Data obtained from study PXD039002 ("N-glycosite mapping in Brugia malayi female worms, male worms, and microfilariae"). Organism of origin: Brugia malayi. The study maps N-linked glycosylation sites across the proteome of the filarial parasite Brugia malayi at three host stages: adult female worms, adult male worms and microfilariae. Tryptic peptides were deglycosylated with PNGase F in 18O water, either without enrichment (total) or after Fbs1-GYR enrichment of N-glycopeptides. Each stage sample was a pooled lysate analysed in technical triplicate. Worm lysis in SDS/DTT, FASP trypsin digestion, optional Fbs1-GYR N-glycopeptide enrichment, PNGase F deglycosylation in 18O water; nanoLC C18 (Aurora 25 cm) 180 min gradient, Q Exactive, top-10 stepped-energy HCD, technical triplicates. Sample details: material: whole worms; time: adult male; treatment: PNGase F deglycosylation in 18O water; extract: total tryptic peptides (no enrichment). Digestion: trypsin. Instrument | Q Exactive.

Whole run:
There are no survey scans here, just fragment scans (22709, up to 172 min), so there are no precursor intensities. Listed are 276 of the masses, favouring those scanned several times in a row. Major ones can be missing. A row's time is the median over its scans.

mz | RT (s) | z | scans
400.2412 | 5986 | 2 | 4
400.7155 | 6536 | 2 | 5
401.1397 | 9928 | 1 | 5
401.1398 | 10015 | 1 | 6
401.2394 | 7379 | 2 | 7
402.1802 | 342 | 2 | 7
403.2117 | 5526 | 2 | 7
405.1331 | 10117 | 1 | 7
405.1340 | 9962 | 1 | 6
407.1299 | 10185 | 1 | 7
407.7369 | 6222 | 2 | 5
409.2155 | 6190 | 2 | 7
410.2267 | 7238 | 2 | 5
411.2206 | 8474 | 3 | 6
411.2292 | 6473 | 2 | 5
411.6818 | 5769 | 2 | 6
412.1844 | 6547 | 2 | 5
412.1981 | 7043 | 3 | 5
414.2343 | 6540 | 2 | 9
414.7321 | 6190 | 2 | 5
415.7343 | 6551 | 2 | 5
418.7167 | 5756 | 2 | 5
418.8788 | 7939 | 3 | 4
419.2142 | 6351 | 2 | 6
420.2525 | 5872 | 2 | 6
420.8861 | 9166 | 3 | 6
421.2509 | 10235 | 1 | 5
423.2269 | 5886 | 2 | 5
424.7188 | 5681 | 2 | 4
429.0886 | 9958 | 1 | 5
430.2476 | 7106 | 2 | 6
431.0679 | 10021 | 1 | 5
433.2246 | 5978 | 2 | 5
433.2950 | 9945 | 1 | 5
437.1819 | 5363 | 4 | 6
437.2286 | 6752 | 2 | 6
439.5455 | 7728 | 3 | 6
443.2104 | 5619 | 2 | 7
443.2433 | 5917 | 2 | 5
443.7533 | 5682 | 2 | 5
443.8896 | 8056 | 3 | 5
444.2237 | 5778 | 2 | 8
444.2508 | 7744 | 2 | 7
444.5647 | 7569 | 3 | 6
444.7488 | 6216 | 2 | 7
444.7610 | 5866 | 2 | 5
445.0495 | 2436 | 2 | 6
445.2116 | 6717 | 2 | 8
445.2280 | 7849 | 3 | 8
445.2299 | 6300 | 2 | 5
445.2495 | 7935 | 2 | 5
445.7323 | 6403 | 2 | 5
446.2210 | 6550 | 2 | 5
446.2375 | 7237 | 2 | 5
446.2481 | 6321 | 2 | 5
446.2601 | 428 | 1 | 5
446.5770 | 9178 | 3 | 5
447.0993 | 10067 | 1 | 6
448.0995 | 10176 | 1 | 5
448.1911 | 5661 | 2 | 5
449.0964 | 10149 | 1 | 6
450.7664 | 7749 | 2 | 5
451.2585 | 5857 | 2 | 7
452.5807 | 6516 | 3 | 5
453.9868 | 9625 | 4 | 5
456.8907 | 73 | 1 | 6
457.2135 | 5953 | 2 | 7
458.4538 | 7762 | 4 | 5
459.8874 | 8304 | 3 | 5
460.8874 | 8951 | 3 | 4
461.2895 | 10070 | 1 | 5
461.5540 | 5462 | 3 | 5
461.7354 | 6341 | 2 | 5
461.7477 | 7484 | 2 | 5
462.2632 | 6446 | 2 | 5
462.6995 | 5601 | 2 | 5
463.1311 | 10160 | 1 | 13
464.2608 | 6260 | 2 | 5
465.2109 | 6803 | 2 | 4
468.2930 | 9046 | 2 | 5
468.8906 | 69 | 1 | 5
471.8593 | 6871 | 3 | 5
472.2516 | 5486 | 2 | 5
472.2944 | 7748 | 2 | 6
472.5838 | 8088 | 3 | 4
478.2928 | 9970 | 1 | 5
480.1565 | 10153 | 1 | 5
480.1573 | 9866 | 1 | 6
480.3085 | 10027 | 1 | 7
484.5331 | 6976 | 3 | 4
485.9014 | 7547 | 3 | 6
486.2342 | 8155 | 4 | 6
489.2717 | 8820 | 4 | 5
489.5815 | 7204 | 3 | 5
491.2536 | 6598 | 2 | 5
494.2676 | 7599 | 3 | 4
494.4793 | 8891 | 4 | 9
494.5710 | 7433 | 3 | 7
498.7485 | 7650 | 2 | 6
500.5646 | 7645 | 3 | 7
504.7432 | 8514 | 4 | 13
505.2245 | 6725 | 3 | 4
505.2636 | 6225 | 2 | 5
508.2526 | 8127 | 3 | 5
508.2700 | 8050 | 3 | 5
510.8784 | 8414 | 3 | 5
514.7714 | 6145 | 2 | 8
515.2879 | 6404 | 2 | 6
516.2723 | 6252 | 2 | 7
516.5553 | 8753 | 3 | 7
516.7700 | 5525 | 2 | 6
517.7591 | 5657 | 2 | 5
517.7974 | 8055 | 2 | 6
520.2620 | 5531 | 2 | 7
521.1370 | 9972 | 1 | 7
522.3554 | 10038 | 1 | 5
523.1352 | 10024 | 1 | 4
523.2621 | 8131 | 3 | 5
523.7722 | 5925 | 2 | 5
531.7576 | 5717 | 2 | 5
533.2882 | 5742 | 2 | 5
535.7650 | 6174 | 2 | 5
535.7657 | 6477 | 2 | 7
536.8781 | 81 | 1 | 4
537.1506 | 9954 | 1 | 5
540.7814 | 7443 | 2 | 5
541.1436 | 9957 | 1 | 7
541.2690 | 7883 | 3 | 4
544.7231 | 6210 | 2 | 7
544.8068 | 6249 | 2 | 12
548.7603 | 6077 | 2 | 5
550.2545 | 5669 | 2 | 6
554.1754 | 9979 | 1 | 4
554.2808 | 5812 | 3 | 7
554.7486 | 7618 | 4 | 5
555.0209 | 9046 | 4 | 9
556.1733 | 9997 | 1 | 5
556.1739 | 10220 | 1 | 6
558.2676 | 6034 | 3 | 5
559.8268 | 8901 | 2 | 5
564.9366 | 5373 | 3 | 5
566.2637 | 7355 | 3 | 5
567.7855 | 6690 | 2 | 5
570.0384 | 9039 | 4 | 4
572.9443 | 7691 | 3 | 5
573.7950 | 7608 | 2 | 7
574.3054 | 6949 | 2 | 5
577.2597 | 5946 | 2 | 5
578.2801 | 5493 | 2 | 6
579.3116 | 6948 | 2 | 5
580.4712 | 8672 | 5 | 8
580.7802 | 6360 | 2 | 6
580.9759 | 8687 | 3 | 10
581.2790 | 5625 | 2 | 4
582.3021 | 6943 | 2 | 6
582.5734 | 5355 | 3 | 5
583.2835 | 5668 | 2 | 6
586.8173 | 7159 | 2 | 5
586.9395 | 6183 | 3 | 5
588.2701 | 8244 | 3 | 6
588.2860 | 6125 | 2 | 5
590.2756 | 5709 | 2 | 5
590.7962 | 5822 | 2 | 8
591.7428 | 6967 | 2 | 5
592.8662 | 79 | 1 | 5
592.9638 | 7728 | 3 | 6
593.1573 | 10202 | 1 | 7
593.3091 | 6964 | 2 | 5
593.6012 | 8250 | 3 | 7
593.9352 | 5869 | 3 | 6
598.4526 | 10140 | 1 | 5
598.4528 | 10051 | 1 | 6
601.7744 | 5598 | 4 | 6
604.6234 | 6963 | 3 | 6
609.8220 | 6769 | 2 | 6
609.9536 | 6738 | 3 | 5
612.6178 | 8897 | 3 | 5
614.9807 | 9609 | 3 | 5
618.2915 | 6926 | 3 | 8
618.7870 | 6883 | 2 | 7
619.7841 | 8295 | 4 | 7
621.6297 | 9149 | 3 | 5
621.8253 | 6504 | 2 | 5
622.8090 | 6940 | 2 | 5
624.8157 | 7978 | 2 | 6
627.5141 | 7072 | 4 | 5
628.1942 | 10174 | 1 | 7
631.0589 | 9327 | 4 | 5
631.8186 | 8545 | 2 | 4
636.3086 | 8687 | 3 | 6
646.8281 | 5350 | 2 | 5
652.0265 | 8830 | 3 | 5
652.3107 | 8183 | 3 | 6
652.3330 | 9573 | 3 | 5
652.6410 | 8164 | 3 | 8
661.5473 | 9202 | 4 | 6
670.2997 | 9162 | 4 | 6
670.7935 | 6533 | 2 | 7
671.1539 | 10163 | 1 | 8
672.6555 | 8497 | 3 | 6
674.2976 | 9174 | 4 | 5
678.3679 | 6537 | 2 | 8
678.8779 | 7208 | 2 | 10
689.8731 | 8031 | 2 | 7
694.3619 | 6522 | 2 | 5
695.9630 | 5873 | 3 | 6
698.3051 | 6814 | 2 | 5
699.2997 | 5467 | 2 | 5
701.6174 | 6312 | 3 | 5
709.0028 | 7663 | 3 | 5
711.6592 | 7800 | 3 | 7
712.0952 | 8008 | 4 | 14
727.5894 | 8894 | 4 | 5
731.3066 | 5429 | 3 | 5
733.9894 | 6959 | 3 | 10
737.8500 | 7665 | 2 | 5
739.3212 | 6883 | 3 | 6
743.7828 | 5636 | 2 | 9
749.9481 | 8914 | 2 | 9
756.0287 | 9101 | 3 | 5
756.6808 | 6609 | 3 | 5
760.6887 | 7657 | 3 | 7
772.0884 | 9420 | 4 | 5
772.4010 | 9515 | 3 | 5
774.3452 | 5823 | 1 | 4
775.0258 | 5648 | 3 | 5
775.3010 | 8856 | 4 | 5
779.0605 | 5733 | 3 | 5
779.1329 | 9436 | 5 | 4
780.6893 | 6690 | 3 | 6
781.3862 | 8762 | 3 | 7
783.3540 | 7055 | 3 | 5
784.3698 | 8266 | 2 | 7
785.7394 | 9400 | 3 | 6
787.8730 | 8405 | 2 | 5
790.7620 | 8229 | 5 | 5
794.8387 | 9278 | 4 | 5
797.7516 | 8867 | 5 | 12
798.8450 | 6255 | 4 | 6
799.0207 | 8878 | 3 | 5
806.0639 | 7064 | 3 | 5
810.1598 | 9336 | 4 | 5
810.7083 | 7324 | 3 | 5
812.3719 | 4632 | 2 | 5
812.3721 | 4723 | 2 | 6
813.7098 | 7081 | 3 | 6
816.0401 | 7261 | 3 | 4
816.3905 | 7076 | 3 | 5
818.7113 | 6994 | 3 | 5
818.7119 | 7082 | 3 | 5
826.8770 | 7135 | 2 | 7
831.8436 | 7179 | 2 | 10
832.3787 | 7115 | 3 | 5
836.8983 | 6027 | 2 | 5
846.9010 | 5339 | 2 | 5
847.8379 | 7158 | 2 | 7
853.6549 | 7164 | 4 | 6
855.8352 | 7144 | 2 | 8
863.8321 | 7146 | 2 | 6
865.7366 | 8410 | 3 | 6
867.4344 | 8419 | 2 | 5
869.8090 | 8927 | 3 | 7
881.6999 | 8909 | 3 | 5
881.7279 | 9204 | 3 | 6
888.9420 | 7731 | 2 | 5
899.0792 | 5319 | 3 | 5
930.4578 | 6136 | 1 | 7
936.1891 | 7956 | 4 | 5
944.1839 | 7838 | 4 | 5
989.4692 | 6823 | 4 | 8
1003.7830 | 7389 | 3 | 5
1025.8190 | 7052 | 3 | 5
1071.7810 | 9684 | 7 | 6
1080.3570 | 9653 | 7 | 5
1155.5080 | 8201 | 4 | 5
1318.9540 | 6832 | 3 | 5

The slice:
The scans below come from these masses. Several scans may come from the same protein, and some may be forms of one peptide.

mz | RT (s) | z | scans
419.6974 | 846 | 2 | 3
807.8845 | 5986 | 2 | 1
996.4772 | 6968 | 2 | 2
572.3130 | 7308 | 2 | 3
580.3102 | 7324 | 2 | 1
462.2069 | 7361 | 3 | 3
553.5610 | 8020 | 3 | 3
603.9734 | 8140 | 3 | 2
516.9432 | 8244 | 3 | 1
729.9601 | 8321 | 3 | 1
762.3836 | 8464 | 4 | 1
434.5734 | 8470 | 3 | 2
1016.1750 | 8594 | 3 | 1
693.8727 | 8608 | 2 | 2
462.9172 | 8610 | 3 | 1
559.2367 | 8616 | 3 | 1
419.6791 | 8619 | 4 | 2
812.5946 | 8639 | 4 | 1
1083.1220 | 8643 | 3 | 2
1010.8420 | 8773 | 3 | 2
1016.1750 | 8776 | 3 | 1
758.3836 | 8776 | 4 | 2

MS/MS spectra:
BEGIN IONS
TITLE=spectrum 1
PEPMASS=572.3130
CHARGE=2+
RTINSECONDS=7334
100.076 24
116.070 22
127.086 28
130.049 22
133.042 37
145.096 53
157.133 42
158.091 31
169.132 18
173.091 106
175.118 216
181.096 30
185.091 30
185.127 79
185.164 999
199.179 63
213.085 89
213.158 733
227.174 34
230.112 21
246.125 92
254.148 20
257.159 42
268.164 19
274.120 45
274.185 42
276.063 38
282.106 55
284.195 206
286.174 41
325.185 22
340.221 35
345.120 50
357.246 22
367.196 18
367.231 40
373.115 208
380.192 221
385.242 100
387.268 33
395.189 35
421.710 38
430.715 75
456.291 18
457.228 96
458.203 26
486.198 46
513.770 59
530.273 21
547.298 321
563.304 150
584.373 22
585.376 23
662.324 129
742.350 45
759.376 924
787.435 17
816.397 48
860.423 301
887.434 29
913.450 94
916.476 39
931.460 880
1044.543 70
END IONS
ID: VLATPDC(cam)IVR
How sure: very high
Other candidates: none in contention
Ion assignments: 185.164 a2; 759.376 y6; 931.460 y8; 213.158 b2; 547.298 y4; 860.423 y7; 380.192 y6 2+; 175.118 y1; 373.115 internal PDC(cam); 284.195 b3; 563.304 prec-H2O 2+; 662.324 y5; 173.091 internal AT; 385.242 b4; 457.228 y8-H2O 2+; 913.450 y8-H2O; 246.125 internal C(cam)I-CO; 213.085 internal PD; 185.127 internal LA; 430.715 y7 2+; 1044.543 y9; 513.770 y9-H2O 2+; 145.096 internal AT-CO; 486.198 internal PDC(cam)I; 742.350 y6-NH3; 274.120 internal C(cam)I; 274.185 y2; 157.133 internal LA-CO; 257.159 y2-NH3; 286.174 internal LAT; 367.231 b4-H2O; 421.710 y7-H2O 2+; 276.063 internal DC(cam); 133.042 C(cam) immonium; 387.268 y3; 158.091 y1-NH3; 185.091 internal PD-CO; 357.246 a4; 530.273 y4-NH3; 268.164 internal LAT-H2O

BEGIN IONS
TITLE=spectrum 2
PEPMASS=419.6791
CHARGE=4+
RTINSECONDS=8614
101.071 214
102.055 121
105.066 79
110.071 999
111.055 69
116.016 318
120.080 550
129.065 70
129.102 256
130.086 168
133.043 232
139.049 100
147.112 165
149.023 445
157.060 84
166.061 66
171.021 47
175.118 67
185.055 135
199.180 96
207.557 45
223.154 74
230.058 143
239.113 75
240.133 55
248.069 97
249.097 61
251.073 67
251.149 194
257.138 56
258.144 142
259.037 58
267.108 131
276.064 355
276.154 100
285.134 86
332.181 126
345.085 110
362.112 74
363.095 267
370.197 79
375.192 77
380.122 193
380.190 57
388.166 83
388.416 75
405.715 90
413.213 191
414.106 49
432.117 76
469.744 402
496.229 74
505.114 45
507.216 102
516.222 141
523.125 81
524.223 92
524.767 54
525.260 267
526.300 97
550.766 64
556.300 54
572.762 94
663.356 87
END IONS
ID: C(cam)DSC(cam)SQGAFHLHEK
How sure: very high
Other candidates: none in contention
Ion assignments: 110.071 H immonium; 120.080 F immonium; 469.744 y8 2+; 276.064 b2; 525.260 y9-NH3 2+; 363.095 b3; 129.102 y1-H2O; 133.043 a1; 101.071 Q immonium; 251.149 internal HL; 413.213 y3; 130.086 y1-NH3; 147.112 y1; 258.144 y2-H2O; 267.108 internal HE; 332.181 y5 2+; 102.055 E immonium; 345.085 b3-H2O; 276.154 y2; 248.069 a2; 526.300 y4; 405.715 y6 2+; 663.356 y5; 285.134 internal FH; 523.125 b4; 239.113 internal HE-CO; 223.154 internal HL-CO; 129.065 internal GA; 249.097 internal HE-H2O; 380.190 internal LHE; 257.138 internal FH-CO; 524.767 y9-H2O 2+; 505.114 b4-H2O

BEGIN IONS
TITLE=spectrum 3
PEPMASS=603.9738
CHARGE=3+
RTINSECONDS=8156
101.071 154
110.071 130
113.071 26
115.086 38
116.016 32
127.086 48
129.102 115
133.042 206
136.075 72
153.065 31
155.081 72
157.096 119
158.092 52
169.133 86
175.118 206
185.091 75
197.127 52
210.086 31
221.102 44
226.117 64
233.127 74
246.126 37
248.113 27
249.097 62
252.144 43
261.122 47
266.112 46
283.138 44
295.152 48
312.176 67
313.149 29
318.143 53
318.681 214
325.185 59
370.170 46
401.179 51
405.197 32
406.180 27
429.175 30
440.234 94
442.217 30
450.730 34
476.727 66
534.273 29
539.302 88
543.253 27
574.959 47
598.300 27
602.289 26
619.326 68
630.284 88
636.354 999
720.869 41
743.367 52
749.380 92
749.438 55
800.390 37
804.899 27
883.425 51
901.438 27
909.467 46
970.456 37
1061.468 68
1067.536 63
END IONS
ID: SPQGPYLGTC(cam)IPVQHR
How sure: very high
Other candidates: none in contention
Ion assignments: 636.354 y5; 318.681 y5 2+; 133.042 C(cam) immonium; 175.118 y1; 101.071 Q immonium; 110.071 H immonium; 157.096 a2; 440.234 y3; 749.380 y13 2+; 539.302 y4; 630.284 b6; 169.133 internal PV-CO; 185.091 b2; 233.127 internal PY-CO; 155.081 internal GP; 136.075 Y immonium; 619.326 y5-NH3; 1061.468 b10; 312.176 y2; 226.117 internal PQ; 1067.536 y9; 325.185 internal PVQ; 749.438 y6; 318.143 internal GPY; 743.367 b7; 158.092 y1-NH3; 197.127 internal PV; 883.425 b9-H2O; 127.086 internal GP-CO; 295.152 y2-NH3; 574.959 y15 3+; 261.122 internal PY; 909.467 y7; 370.170 b4; 283.138 internal PQG; 720.869 y12 2+; 800.390 b8; 534.273 y9 2+; 313.149 b3; 543.253 internal PQGPY; 804.899 y14-NH3 2+; 598.300 prec-NH3 3+; 901.438 b9; 602.289 a6

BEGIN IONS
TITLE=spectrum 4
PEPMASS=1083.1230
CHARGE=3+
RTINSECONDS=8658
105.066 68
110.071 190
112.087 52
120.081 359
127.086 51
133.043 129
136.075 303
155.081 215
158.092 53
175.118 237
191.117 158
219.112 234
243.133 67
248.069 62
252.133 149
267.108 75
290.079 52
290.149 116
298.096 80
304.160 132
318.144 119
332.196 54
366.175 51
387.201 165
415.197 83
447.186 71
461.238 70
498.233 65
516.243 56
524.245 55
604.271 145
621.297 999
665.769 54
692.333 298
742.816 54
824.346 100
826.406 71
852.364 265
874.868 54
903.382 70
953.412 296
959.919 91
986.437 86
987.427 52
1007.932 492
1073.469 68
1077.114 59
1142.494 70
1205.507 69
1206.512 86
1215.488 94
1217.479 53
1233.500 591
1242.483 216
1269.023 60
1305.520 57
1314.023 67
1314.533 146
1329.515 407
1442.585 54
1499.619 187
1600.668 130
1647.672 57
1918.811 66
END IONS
ID: FALEVEHC(cam)SC(cam)PPGYTGLSC(cam)ETC(cam)APGYER
How sure: very high
Other candidates: none in contention
Ion assignments: 621.297 y5; 1233.500 b10; 1007.932 y18 2+; 1329.515 y11; 120.081 F immonium; 136.075 Y immonium; 692.333 y6; 953.412 y8; 852.364 y7; 175.118 y1; 219.112 b2; 1242.483 y10; 155.081 internal PG; 110.071 H immonium; 1499.619 y13; 191.117 a2; 252.133 internal PPG; 1314.533 b23 2+ 13C; 604.271 y5-NH3; 304.160 y2; 1600.668 y14; 133.043 C(cam) immonium; 318.144 internal PGY; 824.346 b14 2+; 1215.488 b10-H2O; 959.919 b17 2+; 1206.512 a10 13C; 986.437 b8; 415.197 internal PPGY; 298.096 internal HC(cam); 267.108 internal EH; 447.186 internal PGYE; 826.406 b7; 461.238 b4; 903.382 b16 2+; 1205.507 a10; 1073.469 b9; 243.133 internal LE; 1314.023 b23 2+; 248.069 internal C(cam)S; 1077.114 prec-H2O 3+; 516.243 internal PPGYT; 524.245 y4; 742.816 b13 2+; 874.868 b15 2+; 332.196 b3; 158.092 y1-NH3; 290.079 internal C(cam)E; 112.087 R-NH3 immonium; 366.175 internal VEH; 127.086 internal PG-CO

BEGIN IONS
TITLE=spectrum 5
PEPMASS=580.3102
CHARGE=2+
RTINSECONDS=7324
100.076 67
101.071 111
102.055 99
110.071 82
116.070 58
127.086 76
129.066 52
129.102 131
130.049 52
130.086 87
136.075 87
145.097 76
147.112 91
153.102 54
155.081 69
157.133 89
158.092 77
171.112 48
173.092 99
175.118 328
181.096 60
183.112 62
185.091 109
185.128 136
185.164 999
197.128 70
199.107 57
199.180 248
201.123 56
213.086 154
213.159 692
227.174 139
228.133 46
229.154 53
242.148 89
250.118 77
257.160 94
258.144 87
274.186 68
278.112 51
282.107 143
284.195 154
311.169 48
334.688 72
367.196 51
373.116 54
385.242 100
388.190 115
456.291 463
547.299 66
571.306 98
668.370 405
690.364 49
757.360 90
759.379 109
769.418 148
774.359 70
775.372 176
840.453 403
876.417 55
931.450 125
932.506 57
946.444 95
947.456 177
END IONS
Relative to scan 1, this peptide measures about 15.99 Da heavier. Recurring here: scan 1's b2, b3, b4, y1, y2 and y4. Moved by the same mass, divided by the ion's charge: scan 1's y6 to 775.372, y6 2+ to 388.190, y7 to 876.417, y8 to 947.456.
ID: VLATP(ox)DC(cam)IVR
How sure: moderate
Other candidates: none in contention
Ion assignments: 185.164 a2; 213.159 b2; 175.118 y1; 947.456 y8; 775.372 y6; 284.195 b3; 388.190 y6 2+; 385.242 b4; 571.306 prec-H2O 2+; 257.160 y2-NH3; 757.360 y6-H2O; 158.092 y1-NH3; 274.186 y2; 547.299 y4; 876.417 y7

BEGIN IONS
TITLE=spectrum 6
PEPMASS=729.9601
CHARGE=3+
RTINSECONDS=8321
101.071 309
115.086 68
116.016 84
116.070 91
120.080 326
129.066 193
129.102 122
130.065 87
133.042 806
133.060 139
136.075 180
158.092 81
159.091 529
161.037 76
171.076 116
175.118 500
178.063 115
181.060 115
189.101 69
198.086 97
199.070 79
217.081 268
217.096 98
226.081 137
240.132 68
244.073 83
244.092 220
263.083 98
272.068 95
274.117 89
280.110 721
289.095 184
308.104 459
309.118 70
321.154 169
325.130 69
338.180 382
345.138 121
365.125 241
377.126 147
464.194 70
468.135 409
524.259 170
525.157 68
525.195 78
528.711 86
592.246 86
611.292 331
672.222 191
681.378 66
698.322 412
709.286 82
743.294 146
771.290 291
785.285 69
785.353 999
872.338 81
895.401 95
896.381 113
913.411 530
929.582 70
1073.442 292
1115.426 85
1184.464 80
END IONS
ID: C(cam)FC(cam)FGVTDQC(cam)QSSSWYR
How sure: very high
Other candidates: none in contention
Ion assignments: 785.353 y6; 133.042 a1; 280.110 a2; 913.411 y7; 159.091 W immonium; 175.118 y1; 308.104 b2; 698.322 y5; 468.135 b3; 338.180 y2; 611.292 y4; 120.080 F immonium; 101.071 Q immonium; 1073.442 y8; 771.290 b6; 217.081 internal TD; 365.125 internal C(cam)FG; 244.092 internal DQ; 672.222 b5; 289.095 internal QC(cam); 136.075 Y immonium; 524.259 y3; 321.154 y2-NH3; 743.294 a6; 345.138 internal TDQ; 896.381 y7-NH3; 895.401 y7-H2O; 274.117 internal SW; 592.246 y9-H2O 2+; 528.711 y8-NH3 2+; 1115.426 b9; 709.286 y11 2+; 158.092 y1-NH3; 872.338 b7; 1184.464 y9-NH3; 199.070 internal TD-H2O; 464.194 internal C(cam)FGV

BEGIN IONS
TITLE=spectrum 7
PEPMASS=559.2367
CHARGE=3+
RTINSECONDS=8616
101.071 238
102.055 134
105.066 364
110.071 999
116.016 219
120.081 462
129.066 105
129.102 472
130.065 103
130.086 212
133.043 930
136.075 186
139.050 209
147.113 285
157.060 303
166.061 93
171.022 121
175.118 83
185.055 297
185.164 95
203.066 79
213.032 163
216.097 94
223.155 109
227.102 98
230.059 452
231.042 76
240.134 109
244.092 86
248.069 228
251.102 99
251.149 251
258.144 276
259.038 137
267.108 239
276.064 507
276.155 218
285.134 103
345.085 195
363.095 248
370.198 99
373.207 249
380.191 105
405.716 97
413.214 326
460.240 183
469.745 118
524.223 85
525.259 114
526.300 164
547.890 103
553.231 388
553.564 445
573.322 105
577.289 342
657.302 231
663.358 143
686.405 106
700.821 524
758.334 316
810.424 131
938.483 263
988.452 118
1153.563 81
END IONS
The same neutral mass as scan 2, in a different charge state and at about the same time. Shared peaks include that scan's b3, y1, y2, y3, y4, y5, y6 2+ and y8 2+.
ID: C(cam)DSC(cam)SQGAFHLHEK
How sure: very high
Other candidates: none in contention
Ion assignments: 110.071 H immonium; 133.043 a1; 700.821 y12 2+; 276.064 b2; 129.102 y1-H2O; 120.081 F immonium; 553.564 prec-NH3 3+; 553.231 prec-H2O 3+; 577.289 y10 2+; 413.214 y3; 758.334 y13 2+; 185.055 internal DS-H2O; 147.113 y1; 258.144 y2-H2O; 938.483 y8; 251.149 internal HL; 363.095 b3; 267.108 internal HE; 101.071 Q immonium; 657.302 y11 2+; 248.069 a2; 276.155 y2; 130.086 y1-NH3; 345.085 b3-H2O; 526.300 y4; 663.358 y5; 102.055 E immonium; 810.424 y6; 469.745 y8 2+; 525.259 y9-NH3 2+; 223.155 internal HL-CO; 129.066 internal GA; 380.191 internal LHE; 285.134 internal FH; 405.716 y6 2+; 216.097 internal SQ; 1153.563 y10; 203.066 internal DS
Probable co-eluting peptide: KLDWNDSQIISPEK, 3+, precursor 558.29. Ions: 373.207 y3; 460.240 y4; 573.322 y5; 686.405 y6

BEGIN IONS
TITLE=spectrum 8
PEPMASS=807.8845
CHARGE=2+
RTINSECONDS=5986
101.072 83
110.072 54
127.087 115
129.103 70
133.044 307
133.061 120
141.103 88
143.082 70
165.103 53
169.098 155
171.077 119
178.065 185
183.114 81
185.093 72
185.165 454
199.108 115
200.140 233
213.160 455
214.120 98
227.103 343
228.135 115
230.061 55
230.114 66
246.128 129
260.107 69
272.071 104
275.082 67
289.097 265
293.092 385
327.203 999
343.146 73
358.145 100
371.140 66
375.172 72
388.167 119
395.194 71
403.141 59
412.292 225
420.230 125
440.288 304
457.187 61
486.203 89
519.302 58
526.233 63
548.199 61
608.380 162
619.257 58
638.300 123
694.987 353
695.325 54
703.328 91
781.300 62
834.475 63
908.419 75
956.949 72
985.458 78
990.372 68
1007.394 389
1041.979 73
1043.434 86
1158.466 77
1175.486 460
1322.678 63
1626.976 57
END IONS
ID: IVNIPAPEMQTQC(cam)N
How sure: very high
Other candidates: none in contention
Ion assignments: 327.203 b3; 1175.486 y10; 213.160 b2; 185.165 a2; 1007.394 y8; 293.092 y2; 227.103 internal PE; 133.044 C(cam) immonium; 440.288 b4; 289.097 internal QC(cam); 200.140 internal NI-CO; 412.292 a4; 608.380 b6; 169.098 internal PA; 133.061 y1; 199.108 internal PE-CO; 228.135 internal NI; 358.145 internal PEM; 214.120 internal VN; 486.203 internal PEMQ; 141.103 internal PA-CO; 101.072 Q immonium; 1158.466 y10-NH3; 395.194 internal PAPE; 260.107 internal MQ; 990.372 y8-NH3; 275.082 y2-H2O; 230.114 internal QT; 526.233 internal PAPEM; 834.475 b8; 1322.678 b12; 781.300 y6; 403.141 y3-H2O

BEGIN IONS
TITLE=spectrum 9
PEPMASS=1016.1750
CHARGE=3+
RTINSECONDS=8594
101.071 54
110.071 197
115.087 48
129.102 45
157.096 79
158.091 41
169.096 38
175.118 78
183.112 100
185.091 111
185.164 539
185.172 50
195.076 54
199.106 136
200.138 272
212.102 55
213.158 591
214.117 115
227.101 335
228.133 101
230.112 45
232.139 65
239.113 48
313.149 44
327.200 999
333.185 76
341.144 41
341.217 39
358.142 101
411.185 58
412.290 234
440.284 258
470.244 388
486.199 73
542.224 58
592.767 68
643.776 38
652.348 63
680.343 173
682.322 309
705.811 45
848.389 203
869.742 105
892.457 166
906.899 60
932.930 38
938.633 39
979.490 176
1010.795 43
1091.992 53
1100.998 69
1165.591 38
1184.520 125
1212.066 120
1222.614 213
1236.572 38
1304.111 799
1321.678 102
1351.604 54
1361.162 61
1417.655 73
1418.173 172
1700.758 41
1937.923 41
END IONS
Relative to scan 8, the neutral mass is about 1431.75 Da heavier. Shared peaks include scan 8's b2, b3 and b4.
ID: IVNIPAPEM(ox)QTQC(cam)NIVGSVSPIPDHTGR
How sure: high
Other candidates: none in contention
Ion assignments: 327.200 b3; 1304.111 y24 2+; 213.158 b2; 185.164 a2; 470.244 y4; 227.101 internal PE; 682.322 y6; 200.138 internal NI-CO; 440.284 b4; 412.290 a4; 1222.614 y12; 110.071 H immonium; 979.490 y9; 892.457 y8; 199.106 internal PE-CO; 214.117 internal VN; 185.091 internal SP; 1321.678 y13; 228.133 internal NI; 157.096 internal VG; 175.118 y1; 333.185 y3; 232.139 y2; 542.224 internal PAPEM(ox); 212.102 internal QT-H2O; 101.071 Q immonium; 239.113 internal HT; 230.112 internal QT; 129.102 internal VG-CO; 158.091 y1-NH3; 1937.923 y18; 169.096 internal PA; 1165.591 y11

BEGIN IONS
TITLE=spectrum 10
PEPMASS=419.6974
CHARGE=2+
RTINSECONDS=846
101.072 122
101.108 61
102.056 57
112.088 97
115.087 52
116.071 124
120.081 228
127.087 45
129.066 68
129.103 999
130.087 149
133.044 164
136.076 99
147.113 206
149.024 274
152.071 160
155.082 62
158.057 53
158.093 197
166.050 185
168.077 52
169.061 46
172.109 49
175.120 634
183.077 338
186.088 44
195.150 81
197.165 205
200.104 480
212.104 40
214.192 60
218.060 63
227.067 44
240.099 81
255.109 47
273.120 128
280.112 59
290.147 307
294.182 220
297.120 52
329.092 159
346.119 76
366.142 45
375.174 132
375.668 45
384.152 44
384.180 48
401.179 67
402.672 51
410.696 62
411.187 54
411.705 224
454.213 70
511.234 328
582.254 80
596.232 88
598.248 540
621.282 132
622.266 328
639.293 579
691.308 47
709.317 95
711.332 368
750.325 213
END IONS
ID: AQQGC(cam)FK
How sure: very high
Other candidates: none in contention
Ion assignments: 129.103 y1-H2O; 639.293 y5; 200.104 b2; 183.077 b2-NH3; 511.234 y4; 622.266 y5-NH3; 120.081 F immonium; 294.182 y2; 750.325 y6-NH3; 147.113 y1; 133.044 C(cam) immonium; 130.087 y1-NH3; 101.072 Q immonium; 346.119 internal QGC(cam); 454.213 y3; 410.696 prec-H2O 2+; 101.108 K immonium; 411.187 prec-NH3 2+; 172.109 a2; 384.180 y6 2+; 375.668 y6-NH3 2+

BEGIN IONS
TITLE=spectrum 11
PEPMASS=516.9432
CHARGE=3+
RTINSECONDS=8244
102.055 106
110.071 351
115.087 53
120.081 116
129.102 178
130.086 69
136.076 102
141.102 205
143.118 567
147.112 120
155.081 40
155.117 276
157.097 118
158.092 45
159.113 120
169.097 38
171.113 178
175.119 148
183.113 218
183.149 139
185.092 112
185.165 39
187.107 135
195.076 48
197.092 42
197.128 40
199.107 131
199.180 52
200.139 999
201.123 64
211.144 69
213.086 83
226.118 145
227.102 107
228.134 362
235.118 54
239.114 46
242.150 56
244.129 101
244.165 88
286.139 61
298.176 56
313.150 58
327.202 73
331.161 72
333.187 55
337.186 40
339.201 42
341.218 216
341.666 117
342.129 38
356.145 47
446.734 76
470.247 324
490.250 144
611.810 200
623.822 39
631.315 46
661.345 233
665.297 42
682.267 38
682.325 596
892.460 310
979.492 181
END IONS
Relative to scan 9, this peptide measures about 1497.70 Da lighter. Shared peaks include that scan's y1, y3, y4, y6, y8 and y9.
ID: NIVGSVSPIPDHTGR
How sure: very high
Other candidates: none in contention
Ion assignments: 200.139 a2; 682.325 y6; 228.134 b2; 110.071 H immonium; 470.247 y4; 892.460 y8; 661.345 y13 2+; 611.810 y12 2+; 979.492 y9; 129.102 internal VG-CO; 175.119 y1; 226.118 internal VGS-H2O; 490.250 y9 2+; 183.149 internal PI-CO; 187.107 internal SV; 159.113 internal SV-CO; 157.097 internal VG; 341.666 y6 2+; 185.092 internal SP; 244.129 internal VGS; 213.086 internal PD; 446.734 y8 2+; 327.202 b3; 331.161 internal GSVS; 211.144 internal PI; 298.176 internal SPI; 333.187 y3; 239.114 internal HT; 158.092 y1-NH3; 665.297 y6-NH3; 169.097 internal SV-H2O

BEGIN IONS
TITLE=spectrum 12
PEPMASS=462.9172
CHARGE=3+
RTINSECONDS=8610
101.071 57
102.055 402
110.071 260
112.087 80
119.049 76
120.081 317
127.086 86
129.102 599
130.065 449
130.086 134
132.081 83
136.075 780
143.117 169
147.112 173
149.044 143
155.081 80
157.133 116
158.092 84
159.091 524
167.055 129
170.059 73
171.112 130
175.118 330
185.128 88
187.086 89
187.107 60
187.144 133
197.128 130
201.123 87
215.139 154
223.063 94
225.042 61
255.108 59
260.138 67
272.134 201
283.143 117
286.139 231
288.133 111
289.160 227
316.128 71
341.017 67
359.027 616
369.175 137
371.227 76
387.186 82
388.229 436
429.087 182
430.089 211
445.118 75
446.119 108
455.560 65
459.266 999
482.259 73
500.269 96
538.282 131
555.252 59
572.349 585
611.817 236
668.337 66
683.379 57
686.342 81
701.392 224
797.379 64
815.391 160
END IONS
ID: LGDITWEIAVNR
How sure: very high
Other candidates: none in contention
Ion assignments: 459.266 y4; 572.349 y5; 159.091 W immonium; 388.229 y3; 102.055 E immonium; 175.118 y1; 286.139 b3; 289.160 y2; 701.392 y6; 272.134 y2-NH3; 143.117 a2; 815.391 b7; 171.112 b2; 500.269 b5; 158.092 y1-NH3; 387.186 internal GDIT; 686.342 b6; 112.087 R-NH3 immonium; 482.259 b5-H2O; 668.337 b6-H2O; 797.379 b7-H2O; 683.379 y6-H2O

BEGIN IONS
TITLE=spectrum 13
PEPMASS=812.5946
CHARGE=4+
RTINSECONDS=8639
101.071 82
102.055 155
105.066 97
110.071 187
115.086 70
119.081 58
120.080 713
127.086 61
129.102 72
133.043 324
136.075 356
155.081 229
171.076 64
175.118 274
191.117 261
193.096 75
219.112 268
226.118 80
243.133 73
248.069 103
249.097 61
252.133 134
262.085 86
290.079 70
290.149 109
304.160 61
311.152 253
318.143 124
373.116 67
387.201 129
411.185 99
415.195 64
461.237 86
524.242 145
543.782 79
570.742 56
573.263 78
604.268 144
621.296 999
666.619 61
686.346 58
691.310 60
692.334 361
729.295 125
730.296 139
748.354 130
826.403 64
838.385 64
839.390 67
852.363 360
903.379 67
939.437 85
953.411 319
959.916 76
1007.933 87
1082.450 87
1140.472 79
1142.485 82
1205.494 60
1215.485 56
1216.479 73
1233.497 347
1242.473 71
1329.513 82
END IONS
Same neutral mass as scan 4, at another charge and at about the same time. Recurring here: scan 4's y4, y5, y6, y7, y8, y10, y11 and y18 2+.
ID: FALEVEHC(cam)SC(cam)PPGYTGLSC(cam)ETC(cam)APGYER
How sure: very high
Other candidates: none in contention
Ion assignments: 621.296 y5; 120.080 F immonium; 692.334 y6; 852.363 y7; 136.075 Y immonium; 1233.497 b10; 133.043 C(cam) immonium; 953.411 y8; 175.118 y1; 219.112 b2; 191.117 a2; 311.152 y5 2+; 155.081 internal PG; 110.071 H immonium; 102.055 E immonium; 524.242 y4; 604.268 y5-NH3; 252.133 internal PPG; 318.143 internal PGY; 248.069 internal C(cam)S; 1007.933 y18 2+; 1082.450 y9; 461.237 b4; 262.085 internal TC(cam); 1329.513 y11; 226.118 internal APG; 573.263 internal PPGYTG; 959.916 b17 2+; 243.133 internal LE; 1216.479 b10-H2O 13C; 1242.473 y10; 290.079 internal C(cam)E; 903.379 b16 2+; 415.195 internal PPGY; 826.403 b7; 127.086 internal PG-CO; 304.160 y2; 1205.494 a10; 1215.485 b10-H2O

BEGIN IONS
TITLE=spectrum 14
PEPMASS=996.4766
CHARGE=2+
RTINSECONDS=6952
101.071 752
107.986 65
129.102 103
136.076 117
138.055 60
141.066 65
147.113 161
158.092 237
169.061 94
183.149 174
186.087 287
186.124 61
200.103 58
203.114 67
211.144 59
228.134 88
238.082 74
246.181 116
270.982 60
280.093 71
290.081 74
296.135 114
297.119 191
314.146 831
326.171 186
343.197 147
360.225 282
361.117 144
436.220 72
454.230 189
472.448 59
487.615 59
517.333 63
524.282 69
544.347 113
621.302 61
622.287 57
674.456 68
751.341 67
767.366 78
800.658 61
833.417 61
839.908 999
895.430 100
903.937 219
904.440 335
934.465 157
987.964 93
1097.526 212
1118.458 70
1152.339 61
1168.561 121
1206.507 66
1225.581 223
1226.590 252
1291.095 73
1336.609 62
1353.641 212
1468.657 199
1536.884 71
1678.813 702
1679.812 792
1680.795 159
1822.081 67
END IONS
ID: NAQPLDQGAYTC(cam)EAINVK
How sure: very high
Other candidates: none in contention
Ion assignments: 839.908 y15 2+; 314.146 b3; 1679.812 y15 13C; 101.071 Q immonium; 1678.813 y15; 904.440 y16 2+ 13C; 186.087 b2; 360.225 y3; 1226.590 y11 13C; 158.092 a2; 1225.581 y11; 903.937 y16 2+; 1097.526 y9; 1353.641 y12; 1468.657 y13; 297.119 b3-NH3; 454.230 internal QPLD; 326.171 internal PLD; 183.149 internal PL-CO; 147.113 y1; 934.465 y8; 343.197 y3-NH3; 361.117 internal C(cam)EA; 1168.561 y10; 136.076 Y immonium; 246.181 y2; 296.135 b3-H2O; 544.347 y5; 129.102 y1-H2O; 895.430 b9; 169.061 b2-NH3; 987.964 prec-NH3 2+; 228.134 internal IN; 767.366 b7; 290.081 internal C(cam)E; 524.282 b5; 1336.609 y12-NH3; 621.302 b6-H2O; 833.417 y7; 211.144 internal PL; 200.103 internal AQ; 622.287 b6-NH3

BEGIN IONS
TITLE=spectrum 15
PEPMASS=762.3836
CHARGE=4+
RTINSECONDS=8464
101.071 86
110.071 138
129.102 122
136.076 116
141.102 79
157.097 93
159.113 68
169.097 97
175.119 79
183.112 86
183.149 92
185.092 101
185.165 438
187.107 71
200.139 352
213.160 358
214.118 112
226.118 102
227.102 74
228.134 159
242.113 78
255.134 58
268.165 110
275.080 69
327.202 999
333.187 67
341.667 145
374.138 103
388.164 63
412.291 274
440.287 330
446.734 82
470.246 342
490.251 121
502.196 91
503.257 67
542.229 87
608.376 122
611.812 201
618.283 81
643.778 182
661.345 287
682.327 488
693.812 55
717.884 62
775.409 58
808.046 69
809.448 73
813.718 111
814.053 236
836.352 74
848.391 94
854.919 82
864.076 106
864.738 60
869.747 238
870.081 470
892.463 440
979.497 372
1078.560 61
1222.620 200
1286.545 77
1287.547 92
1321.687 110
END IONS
Same neutral mass as scan 9, in a different charge state, but 2 min earlier. Recurring here: that scan's y1, y3, y4, y6, y8, y9, y12 and y13.
ID: IVNIPAPEM(ox)QTQC(cam)NIVGSVSPIPDHTGR
How sure: very high
Other candidates: none in contention
Ion assignments: 327.202 b3; 682.327 y6; 870.081 y24 3+ 13C; 892.463 y8; 185.165 a2; 979.497 y9; 213.160 b2; 200.139 internal NI-CO; 470.246 y4; 440.287 b4; 661.345 y13 2+; 412.291 a4; 869.747 y24 3+; 814.053 y22 3+ 13C; 611.812 y12 2+; 1222.620 y12; 228.134 internal NI; 341.667 y6 2+; 110.071 H immonium; 608.376 b6; 129.102 internal VG-CO; 490.251 y9 2+; 214.118 internal VN; 813.718 y22 3+; 1321.687 y13; 374.138 internal PEM(ox); 185.092 internal SP; 169.097 internal PA; 157.097 internal VG; 502.196 internal PEM(ox)Q; 542.229 internal PAPEM(ox); 101.071 Q immonium; 854.919 y16 2+; 446.734 y8 2+; 175.119 y1; 141.102 internal PA-CO; 227.102 internal PE; 187.107 internal SV; 275.080 internal C(cam)N; 159.113 internal SV-CO; 333.187 y3; 388.164 internal C(cam)NI; 717.884 y14 2+; 1078.560 y10

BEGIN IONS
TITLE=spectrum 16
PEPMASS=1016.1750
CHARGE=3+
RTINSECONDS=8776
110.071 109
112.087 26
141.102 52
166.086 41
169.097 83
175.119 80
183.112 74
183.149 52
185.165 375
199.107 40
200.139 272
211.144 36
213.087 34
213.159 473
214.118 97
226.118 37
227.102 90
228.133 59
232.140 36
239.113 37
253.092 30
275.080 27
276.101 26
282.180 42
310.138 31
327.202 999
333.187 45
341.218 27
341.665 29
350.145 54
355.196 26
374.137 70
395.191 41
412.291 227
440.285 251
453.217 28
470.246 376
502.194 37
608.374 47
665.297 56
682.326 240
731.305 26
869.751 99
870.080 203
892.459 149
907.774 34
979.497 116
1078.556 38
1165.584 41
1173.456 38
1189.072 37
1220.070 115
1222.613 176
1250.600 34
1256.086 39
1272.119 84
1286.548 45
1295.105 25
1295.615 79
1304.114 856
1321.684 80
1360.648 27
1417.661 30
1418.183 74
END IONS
The same precursor as scan 9, but 3 min later. The peaks in common include that scan's y4, y6, y8, y9, y11, y12, y13 and y24 2+.
ID: IVNIPAPEM(ox)QTQC(cam)NIVGSVSPIPDHTGR
How sure: very high
Other candidates: none in contention
Ion assignments: 327.202 b3; 1304.114 y24 2+; 213.159 b2; 470.246 y4; 185.165 a2; 200.139 internal NI-CO; 440.285 b4; 682.326 y6; 412.291 a4; 1222.613 y12; 892.459 y8; 979.497 y9; 1220.070 y22 2+; 110.071 H immonium; 214.118 internal VN; 227.102 internal PE; 1272.119 y24-CH4SO 2+; 169.097 internal PA; 1321.684 y13; 175.119 y1; 374.137 internal PEM(ox); 228.133 internal NI; 665.297 y6-NH3; 350.145 internal PDH; 141.102 internal PA-CO; 183.149 internal IP-CO; 608.374 b6; 333.187 y3; 282.180 internal IPA; 1165.584 y11; 395.191 internal PAPE; 199.107 internal PE-CO; 1078.556 y10; 502.194 internal PEM(ox)Q; 239.113 internal HT; 232.140 y2; 211.144 internal IP; 213.087 internal PD; 253.092 internal DH; 341.665 y6 2+; 453.217 y4-NH3; 275.080 internal C(cam)N; 1360.648 y25 2+; 112.087 R-NH3 immonium; 276.101 internal M(ox)Q; 731.305 internal PEM(ox)QTQ; 1295.105 y24-H2O 2+

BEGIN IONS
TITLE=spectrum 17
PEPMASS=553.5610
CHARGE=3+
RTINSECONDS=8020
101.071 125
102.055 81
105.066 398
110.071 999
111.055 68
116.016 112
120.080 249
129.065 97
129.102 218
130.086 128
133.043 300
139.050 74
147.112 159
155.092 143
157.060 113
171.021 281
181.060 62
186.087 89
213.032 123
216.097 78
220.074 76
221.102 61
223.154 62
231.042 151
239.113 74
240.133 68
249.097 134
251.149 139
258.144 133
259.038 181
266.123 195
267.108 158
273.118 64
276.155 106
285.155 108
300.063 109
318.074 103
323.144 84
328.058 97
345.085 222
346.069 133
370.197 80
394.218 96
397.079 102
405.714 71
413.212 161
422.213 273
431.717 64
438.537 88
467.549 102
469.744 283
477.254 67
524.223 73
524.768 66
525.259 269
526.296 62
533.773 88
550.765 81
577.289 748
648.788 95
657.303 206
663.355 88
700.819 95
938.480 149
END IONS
Compared with scan 2, this peptide measures about 17.03 Da lighter. The peaks in common include scan 2's y1, y2, y3, y4, y5, y6 2+ and y8 2+. Shifted by that mass: scan 2's b2 to 259.038, b3 to 346.069.
ID: C(pyrocam)DSC(cam)SQGAFHLHEK
How sure: moderate
Other candidates: none in contention
Ion assignments: 110.071 H immonium; 577.289 y10 2+; 133.043 C(cam) immonium; 469.744 y8 2+; 525.259 y9-NH3 2+; 120.080 F immonium; 129.102 y1-H2O; 657.303 y11 2+; 259.038 b2; 413.212 y3; 147.112 y1; 267.108 internal HE; 231.042 a2; 938.480 y8; 251.149 internal HL; 249.097 internal HE-H2O; 346.069 b3; 258.144 y2-H2O; 130.086 y1-NH3; 101.071 Q immonium; 116.016 a1; 276.155 y2; 318.074 a3; 467.549 y12 3+; 129.065 internal GA; 328.058 b3-H2O; 700.819 y12 2+; 648.788 y11-NH3 2+; 186.087 internal QG; 663.355 y5; 438.537 y11 3+; 533.773 y9 2+; 102.055 E immonium; 216.097 internal SQ; 239.113 internal HE-CO; 405.714 y6 2+; 524.768 y9-H2O 2+; 273.118 internal SQG; 526.296 y4; 223.154 internal HL-CO

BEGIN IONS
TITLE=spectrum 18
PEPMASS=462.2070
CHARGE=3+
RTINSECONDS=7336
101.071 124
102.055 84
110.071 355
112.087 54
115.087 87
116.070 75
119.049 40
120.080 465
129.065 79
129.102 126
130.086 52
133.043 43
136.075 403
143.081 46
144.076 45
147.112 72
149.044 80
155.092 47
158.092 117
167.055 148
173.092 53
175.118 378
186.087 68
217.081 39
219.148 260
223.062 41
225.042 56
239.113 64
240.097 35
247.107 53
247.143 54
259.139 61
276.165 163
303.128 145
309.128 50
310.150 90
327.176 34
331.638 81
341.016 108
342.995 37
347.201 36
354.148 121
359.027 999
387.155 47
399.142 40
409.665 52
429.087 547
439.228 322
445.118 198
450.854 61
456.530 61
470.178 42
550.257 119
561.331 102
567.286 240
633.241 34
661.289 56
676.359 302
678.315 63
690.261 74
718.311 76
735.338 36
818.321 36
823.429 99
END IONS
ID: ATHC(cam)YGQQYTR
How sure: very high
Other candidates: none in contention
Ion assignments: 136.075 Y immonium; 175.118 y1; 110.071 H immonium; 439.228 y3; 567.286 y4; 276.165 y2; 101.071 Q immonium; 550.257 y4-NH3; 158.092 y1-NH3; 310.150 b3; 690.261 b6; 678.315 y5-NH3; 259.139 y2-NH3; 456.530 prec-NH3 3+; 112.087 R-NH3 immonium; 173.092 b2; 409.665 b7 2+; 133.043 C(cam) immonium; 470.178 b4; 399.142 internal THC(cam); 818.321 b7; 735.338 y6-NH3; 633.241 b5

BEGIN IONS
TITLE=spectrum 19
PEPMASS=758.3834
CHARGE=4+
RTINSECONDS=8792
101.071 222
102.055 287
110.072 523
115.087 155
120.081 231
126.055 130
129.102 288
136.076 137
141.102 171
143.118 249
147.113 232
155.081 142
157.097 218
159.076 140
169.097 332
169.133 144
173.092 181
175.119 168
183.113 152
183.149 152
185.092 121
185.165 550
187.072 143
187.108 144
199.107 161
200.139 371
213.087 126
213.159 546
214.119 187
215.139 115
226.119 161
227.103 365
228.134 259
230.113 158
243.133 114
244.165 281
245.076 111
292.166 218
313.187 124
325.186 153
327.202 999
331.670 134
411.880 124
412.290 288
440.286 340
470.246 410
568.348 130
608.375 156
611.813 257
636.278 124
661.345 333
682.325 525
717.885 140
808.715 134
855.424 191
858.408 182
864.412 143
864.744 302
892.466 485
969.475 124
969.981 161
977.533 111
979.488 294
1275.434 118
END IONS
Relative to scan 9, this peptide measures about 16.00 Da lighter. The peaks in common include that scan's b2, b3, b4, y1, y4, y6, y8 and y9.
ID: IVNIPAPEMQTQC(cam)NIVGSVSPIPDHTGR
How sure: high
Other candidates: none in contention
Ion assignments: 327.202 b3; 185.165 a2; 213.159 b2; 682.325 y6; 110.072 H immonium; 892.466 y8; 470.246 y4; 200.139 internal NI-CO; 227.103 internal PE; 440.286 b4; 661.345 y13 2+; 169.097 internal PA; 864.744 y24 3+ 13C; 979.488 y9; 129.102 internal VG-CO; 412.290 a4; 102.055 E immonium; 228.134 internal NI; 611.813 y12 2+; 101.071 Q immonium; 157.097 internal VG; 214.119 internal VN; 141.102 internal PA-CO; 175.119 y1; 199.107 internal PE-CO; 969.981 y18 2+ 13C; 230.113 internal QT; 608.375 b6; 325.186 internal NIP; 187.108 internal SV; 864.412 y24 3+; 717.885 y14 2+; 159.076 internal TG; 213.087 internal PD; 969.475 y18 2+; 185.092 internal SP

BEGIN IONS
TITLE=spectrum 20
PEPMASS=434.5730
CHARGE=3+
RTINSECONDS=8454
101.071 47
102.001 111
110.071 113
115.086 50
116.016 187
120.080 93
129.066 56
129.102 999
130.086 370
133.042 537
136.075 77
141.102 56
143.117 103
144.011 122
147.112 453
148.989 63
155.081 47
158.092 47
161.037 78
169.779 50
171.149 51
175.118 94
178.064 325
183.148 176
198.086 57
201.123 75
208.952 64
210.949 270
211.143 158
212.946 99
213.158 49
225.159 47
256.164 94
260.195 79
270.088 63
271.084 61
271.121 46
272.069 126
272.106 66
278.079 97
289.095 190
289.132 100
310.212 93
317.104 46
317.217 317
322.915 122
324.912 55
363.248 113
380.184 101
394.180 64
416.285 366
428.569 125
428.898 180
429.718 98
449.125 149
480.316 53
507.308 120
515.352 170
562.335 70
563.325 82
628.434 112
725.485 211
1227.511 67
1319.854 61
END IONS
ID: C(cam)QC(cam)KPLVVGLK
How sure: very high
Other candidates: none in contention
Ion assignments: 129.102 y1-H2O; 133.042 a1; 147.112 y1; 130.086 y1-NH3; 416.285 y4; 317.217 y3; 725.485 y7; 289.095 b2; 428.898 prec-NH3 3+; 183.148 internal PL-CO; 515.352 y5; 211.143 internal PL; 449.125 b3; 272.069 b2-NH3; 428.569 prec-H2O 3+; 507.308 y9 2+; 363.248 y7 2+; 628.434 y6; 289.132 internal C(cam)K; 256.164 internal VVG; 310.212 internal PLV; 260.195 y2; 394.180 b6 2+; 271.084 b2-H2O; 213.158 internal LV; 101.071 Q immonium

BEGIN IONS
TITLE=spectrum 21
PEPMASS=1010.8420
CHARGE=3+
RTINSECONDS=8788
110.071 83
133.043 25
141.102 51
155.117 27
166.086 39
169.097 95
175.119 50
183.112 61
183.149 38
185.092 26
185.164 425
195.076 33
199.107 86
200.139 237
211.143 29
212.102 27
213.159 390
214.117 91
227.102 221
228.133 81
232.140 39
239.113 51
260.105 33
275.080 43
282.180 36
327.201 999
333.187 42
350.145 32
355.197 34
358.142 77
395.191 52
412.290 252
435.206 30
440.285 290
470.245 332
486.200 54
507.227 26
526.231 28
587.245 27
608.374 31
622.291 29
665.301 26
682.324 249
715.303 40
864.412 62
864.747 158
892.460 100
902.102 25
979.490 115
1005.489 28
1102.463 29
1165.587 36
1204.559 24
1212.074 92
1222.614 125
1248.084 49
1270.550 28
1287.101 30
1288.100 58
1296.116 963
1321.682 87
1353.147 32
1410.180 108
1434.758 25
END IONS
The same neutral mass as scan 19, at another charge and at about the same time. The peaks in common include scan 19's b3, b4, b6, y1, y4, y6, y8 and y9.
ID: IVNIPAPEMQTQC(cam)NIVGSVSPIPDHTGR
How sure: very high
Other candidates: none in contention
Ion assignments: 327.201 b3; 1296.116 y24 2+; 185.164 a2; 213.159 b2; 470.245 y4; 440.285 b4; 412.290 a4; 682.324 y6; 200.139 internal NI-CO; 227.102 internal PE; 1222.614 y12; 979.490 y9; 892.460 y8; 169.097 internal PA; 1212.074 y22 2+; 214.117 internal VN; 1321.682 y13; 199.107 internal PE-CO; 110.071 H immonium; 228.133 internal NI; 358.142 internal PEM; 486.200 internal PEMQ; 395.191 internal PAPE; 239.113 internal HT; 141.102 internal PA-CO; 175.119 y1; 275.080 internal C(cam)N; 333.187 y3; 715.303 internal PEMQTQ; 232.140 y2; 183.149 internal IP-CO; 1165.587 y11; 282.180 internal IPA; 260.105 internal MQ; 350.145 internal PDH; 608.374 b6; 1287.101 y24-H2O 2+; 211.143 internal IP; 526.231 internal PAPEM; 587.245 internal PEMQT; 185.092 internal SP; 665.301 y6-NH3; 902.102 y25 3+; 133.043 C(cam) immonium; 1434.758 y14

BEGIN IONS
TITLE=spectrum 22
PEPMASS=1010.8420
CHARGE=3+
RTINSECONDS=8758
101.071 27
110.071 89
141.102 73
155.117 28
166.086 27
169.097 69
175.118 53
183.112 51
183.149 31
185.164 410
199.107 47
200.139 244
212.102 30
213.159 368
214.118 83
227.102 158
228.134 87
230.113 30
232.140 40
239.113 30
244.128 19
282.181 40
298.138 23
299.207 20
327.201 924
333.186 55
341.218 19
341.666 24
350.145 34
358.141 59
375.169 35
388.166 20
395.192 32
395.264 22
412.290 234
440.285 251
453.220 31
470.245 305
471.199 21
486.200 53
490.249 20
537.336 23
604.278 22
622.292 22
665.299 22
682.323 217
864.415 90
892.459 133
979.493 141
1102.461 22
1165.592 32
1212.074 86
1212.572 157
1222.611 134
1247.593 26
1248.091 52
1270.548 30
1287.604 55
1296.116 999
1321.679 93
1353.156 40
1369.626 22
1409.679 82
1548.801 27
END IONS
The same precursor as scan 21. Shared peaks include that scan's y6, y8, y9, y11, y12, y13, y22 2+ and y24 2+.
ID: IVNIPAPEMQTQC(cam)NIVGSVSPIPDHTGR
How sure: very high
Other candidates: none in contention
Ion assignments: 1296.116 y24 2+; 327.201 b3; 185.164 a2; 213.159 b2; 470.245 y4; 440.285 b4; 200.139 internal NI-CO; 412.290 a4; 682.323 y6; 227.102 internal PE; 1212.572 y22 2+ 13C; 979.493 y9; 1222.611 y12; 892.459 y8; 1321.679 y13; 110.071 H immonium; 228.134 internal NI; 1212.074 y22 2+; 214.118 internal VN; 1409.679 y26 2+; 141.102 internal PA-CO; 169.097 internal PA; 358.141 internal PEM; 1287.604 y24-NH3 2+; 333.186 y3; 175.118 y1; 486.200 internal PEMQ; 1248.091 y23 2+ 13C; 199.107 internal PE-CO; 282.181 internal IPA; 232.140 y2; 350.145 internal PDH; 1165.592 y11; 395.192 internal PAPE; 453.220 y4-NH3; 212.102 internal QT-H2O; 239.113 internal HT; 230.113 internal QT; 101.071 Q immonium; 1548.801 y15; 1247.593 y23 2+; 341.666 y6 2+; 537.336 b5; 298.138 internal APE; 665.299 y6-NH3; 388.166 internal C(cam)NI; 299.207 a3; 490.249 y9 2+; 244.128 internal VGS

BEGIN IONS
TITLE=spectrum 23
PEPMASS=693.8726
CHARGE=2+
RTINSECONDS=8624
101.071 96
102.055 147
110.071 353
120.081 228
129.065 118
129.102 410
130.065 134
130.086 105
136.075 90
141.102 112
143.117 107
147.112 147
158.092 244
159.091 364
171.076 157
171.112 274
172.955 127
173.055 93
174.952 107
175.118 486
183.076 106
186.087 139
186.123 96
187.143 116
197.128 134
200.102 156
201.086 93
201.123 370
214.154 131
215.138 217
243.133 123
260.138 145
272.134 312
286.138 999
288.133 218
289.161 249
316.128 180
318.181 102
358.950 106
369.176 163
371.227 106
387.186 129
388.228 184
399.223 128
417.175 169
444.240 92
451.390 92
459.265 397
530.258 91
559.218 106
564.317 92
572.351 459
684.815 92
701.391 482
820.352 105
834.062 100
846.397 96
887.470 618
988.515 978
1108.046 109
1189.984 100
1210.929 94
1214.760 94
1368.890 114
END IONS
The same neutral mass as scan 12, at another charge and at about the same time. Recurring here: scan 12's b2, b3, y1, y2, y3, y4, y5 and y6.
ID: LGDITWEIAVNR
How sure: very high
Other candidates: none in contention
Ion assignments: 286.138 b3; 988.515 y8; 887.470 y7; 175.118 y1; 701.391 y6; 572.351 y5; 459.265 y4; 159.091 W immonium; 272.134 y2-NH3; 171.112 b2; 289.161 y2; 158.092 y1-NH3; 288.133 internal TW; 215.138 internal IT; 388.228 y3; 316.128 internal WE; 417.175 internal TWE; 102.055 E immonium; 260.138 internal TW-CO; 197.128 internal IT-H2O; 387.186 internal GDIT; 399.223 b4; 243.133 internal EI; 187.143 internal IT-CO; 143.117 a2; 371.227 a4; 173.055 internal GD; 444.240 y7 2+; 530.258 internal ITWE

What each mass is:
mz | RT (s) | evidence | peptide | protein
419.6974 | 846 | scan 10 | AQQGC(cam)FK | UNC-52/Perlecan, putative (A0A4E9FES7)
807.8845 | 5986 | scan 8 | IVNIPAPEMQTQC(cam)N | UNC-52/Perlecan, putative (A0A4E9FES7)
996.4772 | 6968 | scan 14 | NAQPLDQGAYTC(cam)EAINVK | UNC-52/Perlecan, putative (A0A4E9FES7)
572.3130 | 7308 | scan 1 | VLATPDC(cam)IVR | UNC-52/Perlecan, putative (A0A4E9FES7)
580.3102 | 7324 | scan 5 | VLATP(ox)DC(cam)IVR (uncertain) | UNC-52/Perlecan, putative (A0A4E9FES7), if the peptide is right
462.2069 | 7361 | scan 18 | ATHC(cam)YGQQYTR | UNC-52/Perlecan, putative (A0A4E9FES7)
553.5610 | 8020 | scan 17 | C(pyrocam)DSC(cam)SQGAFHLHEK (uncertain) | UNC-52/Perlecan, putative (A0A4E9FES7), if the peptide is right
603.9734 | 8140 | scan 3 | SPQGPYLGTC(cam)IPVQHR | UNC-52/Perlecan, putative (A0A4E9FES7)
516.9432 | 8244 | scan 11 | NIVGSVSPIPDHTGR | UNC-52/Perlecan, putative (A0A4E9FES7)
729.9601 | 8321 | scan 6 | C(cam)FC(cam)FGVTDQC(cam)QSSSWYR | UNC-52/Perlecan, putative (A0A4E9FES7)
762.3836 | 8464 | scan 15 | IVNIPAPEM(ox)QTQC(cam)NIVGSVSPIPDHTGR | UNC-52/Perlecan, putative (A0A4E9FES7)
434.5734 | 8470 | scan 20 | C(cam)QC(cam)KPLVVGLK | UNC-52/Perlecan, putative (A0A4E9FES7)
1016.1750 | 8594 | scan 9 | IVNIPAPEM(ox)QTQC(cam)NIVGSVSPIPDHTGR | UNC-52/Perlecan, putative (A0A4E9FES7)
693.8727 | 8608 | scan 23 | LGDITWEIAVNR | UNC-52/Perlecan, putative (A0A4E9FES7)
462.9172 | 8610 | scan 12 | LGDITWEIAVNR | UNC-52/Perlecan, putative (A0A4E9FES7)
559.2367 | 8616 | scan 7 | C(cam)DSC(cam)SQGAFHLHEK | UNC-52/Perlecan, putative (A0A4E9FES7)
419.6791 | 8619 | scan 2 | C(cam)DSC(cam)SQGAFHLHEK | UNC-52/Perlecan, putative (A0A4E9FES7)
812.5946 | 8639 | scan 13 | FALEVEHC(cam)SC(cam)PPGYTGLSC(cam)ETC(cam)APGYER | UNC-52/Perlecan, putative (A0A4E9FES7)
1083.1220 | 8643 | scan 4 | FALEVEHC(cam)SC(cam)PPGYTGLSC(cam)ETC(cam)APGYER | UNC-52/Perlecan, putative (A0A4E9FES7)
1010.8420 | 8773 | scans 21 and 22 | IVNIPAPEMQTQC(cam)NIVGSVSPIPDHTGR | UNC-52/Perlecan, putative (A0A4E9FES7)
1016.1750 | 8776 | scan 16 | IVNIPAPEM(ox)QTQC(cam)NIVGSVSPIPDHTGR | UNC-52/Perlecan, putative (A0A4E9FES7)
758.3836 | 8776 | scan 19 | IVNIPAPEMQTQC(cam)NIVGSVSPIPDHTGR | UNC-52/Perlecan, putative (A0A4E9FES7)

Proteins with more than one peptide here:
- Scans 1, 2, 3, 4, 6, 7, 8, 9, 10, 11, 12, 13, 14, 15, 16, 18, 19, 20, 21, 22 and 23: 13 peptides of UNC-52/Perlecan, putative (Bm8494, A0A4E9FES7). These scans cover residues 337-354, 357-443, 590-612 and 618-661 of its 3391 residues. Scans 5 and 17 may belong here too.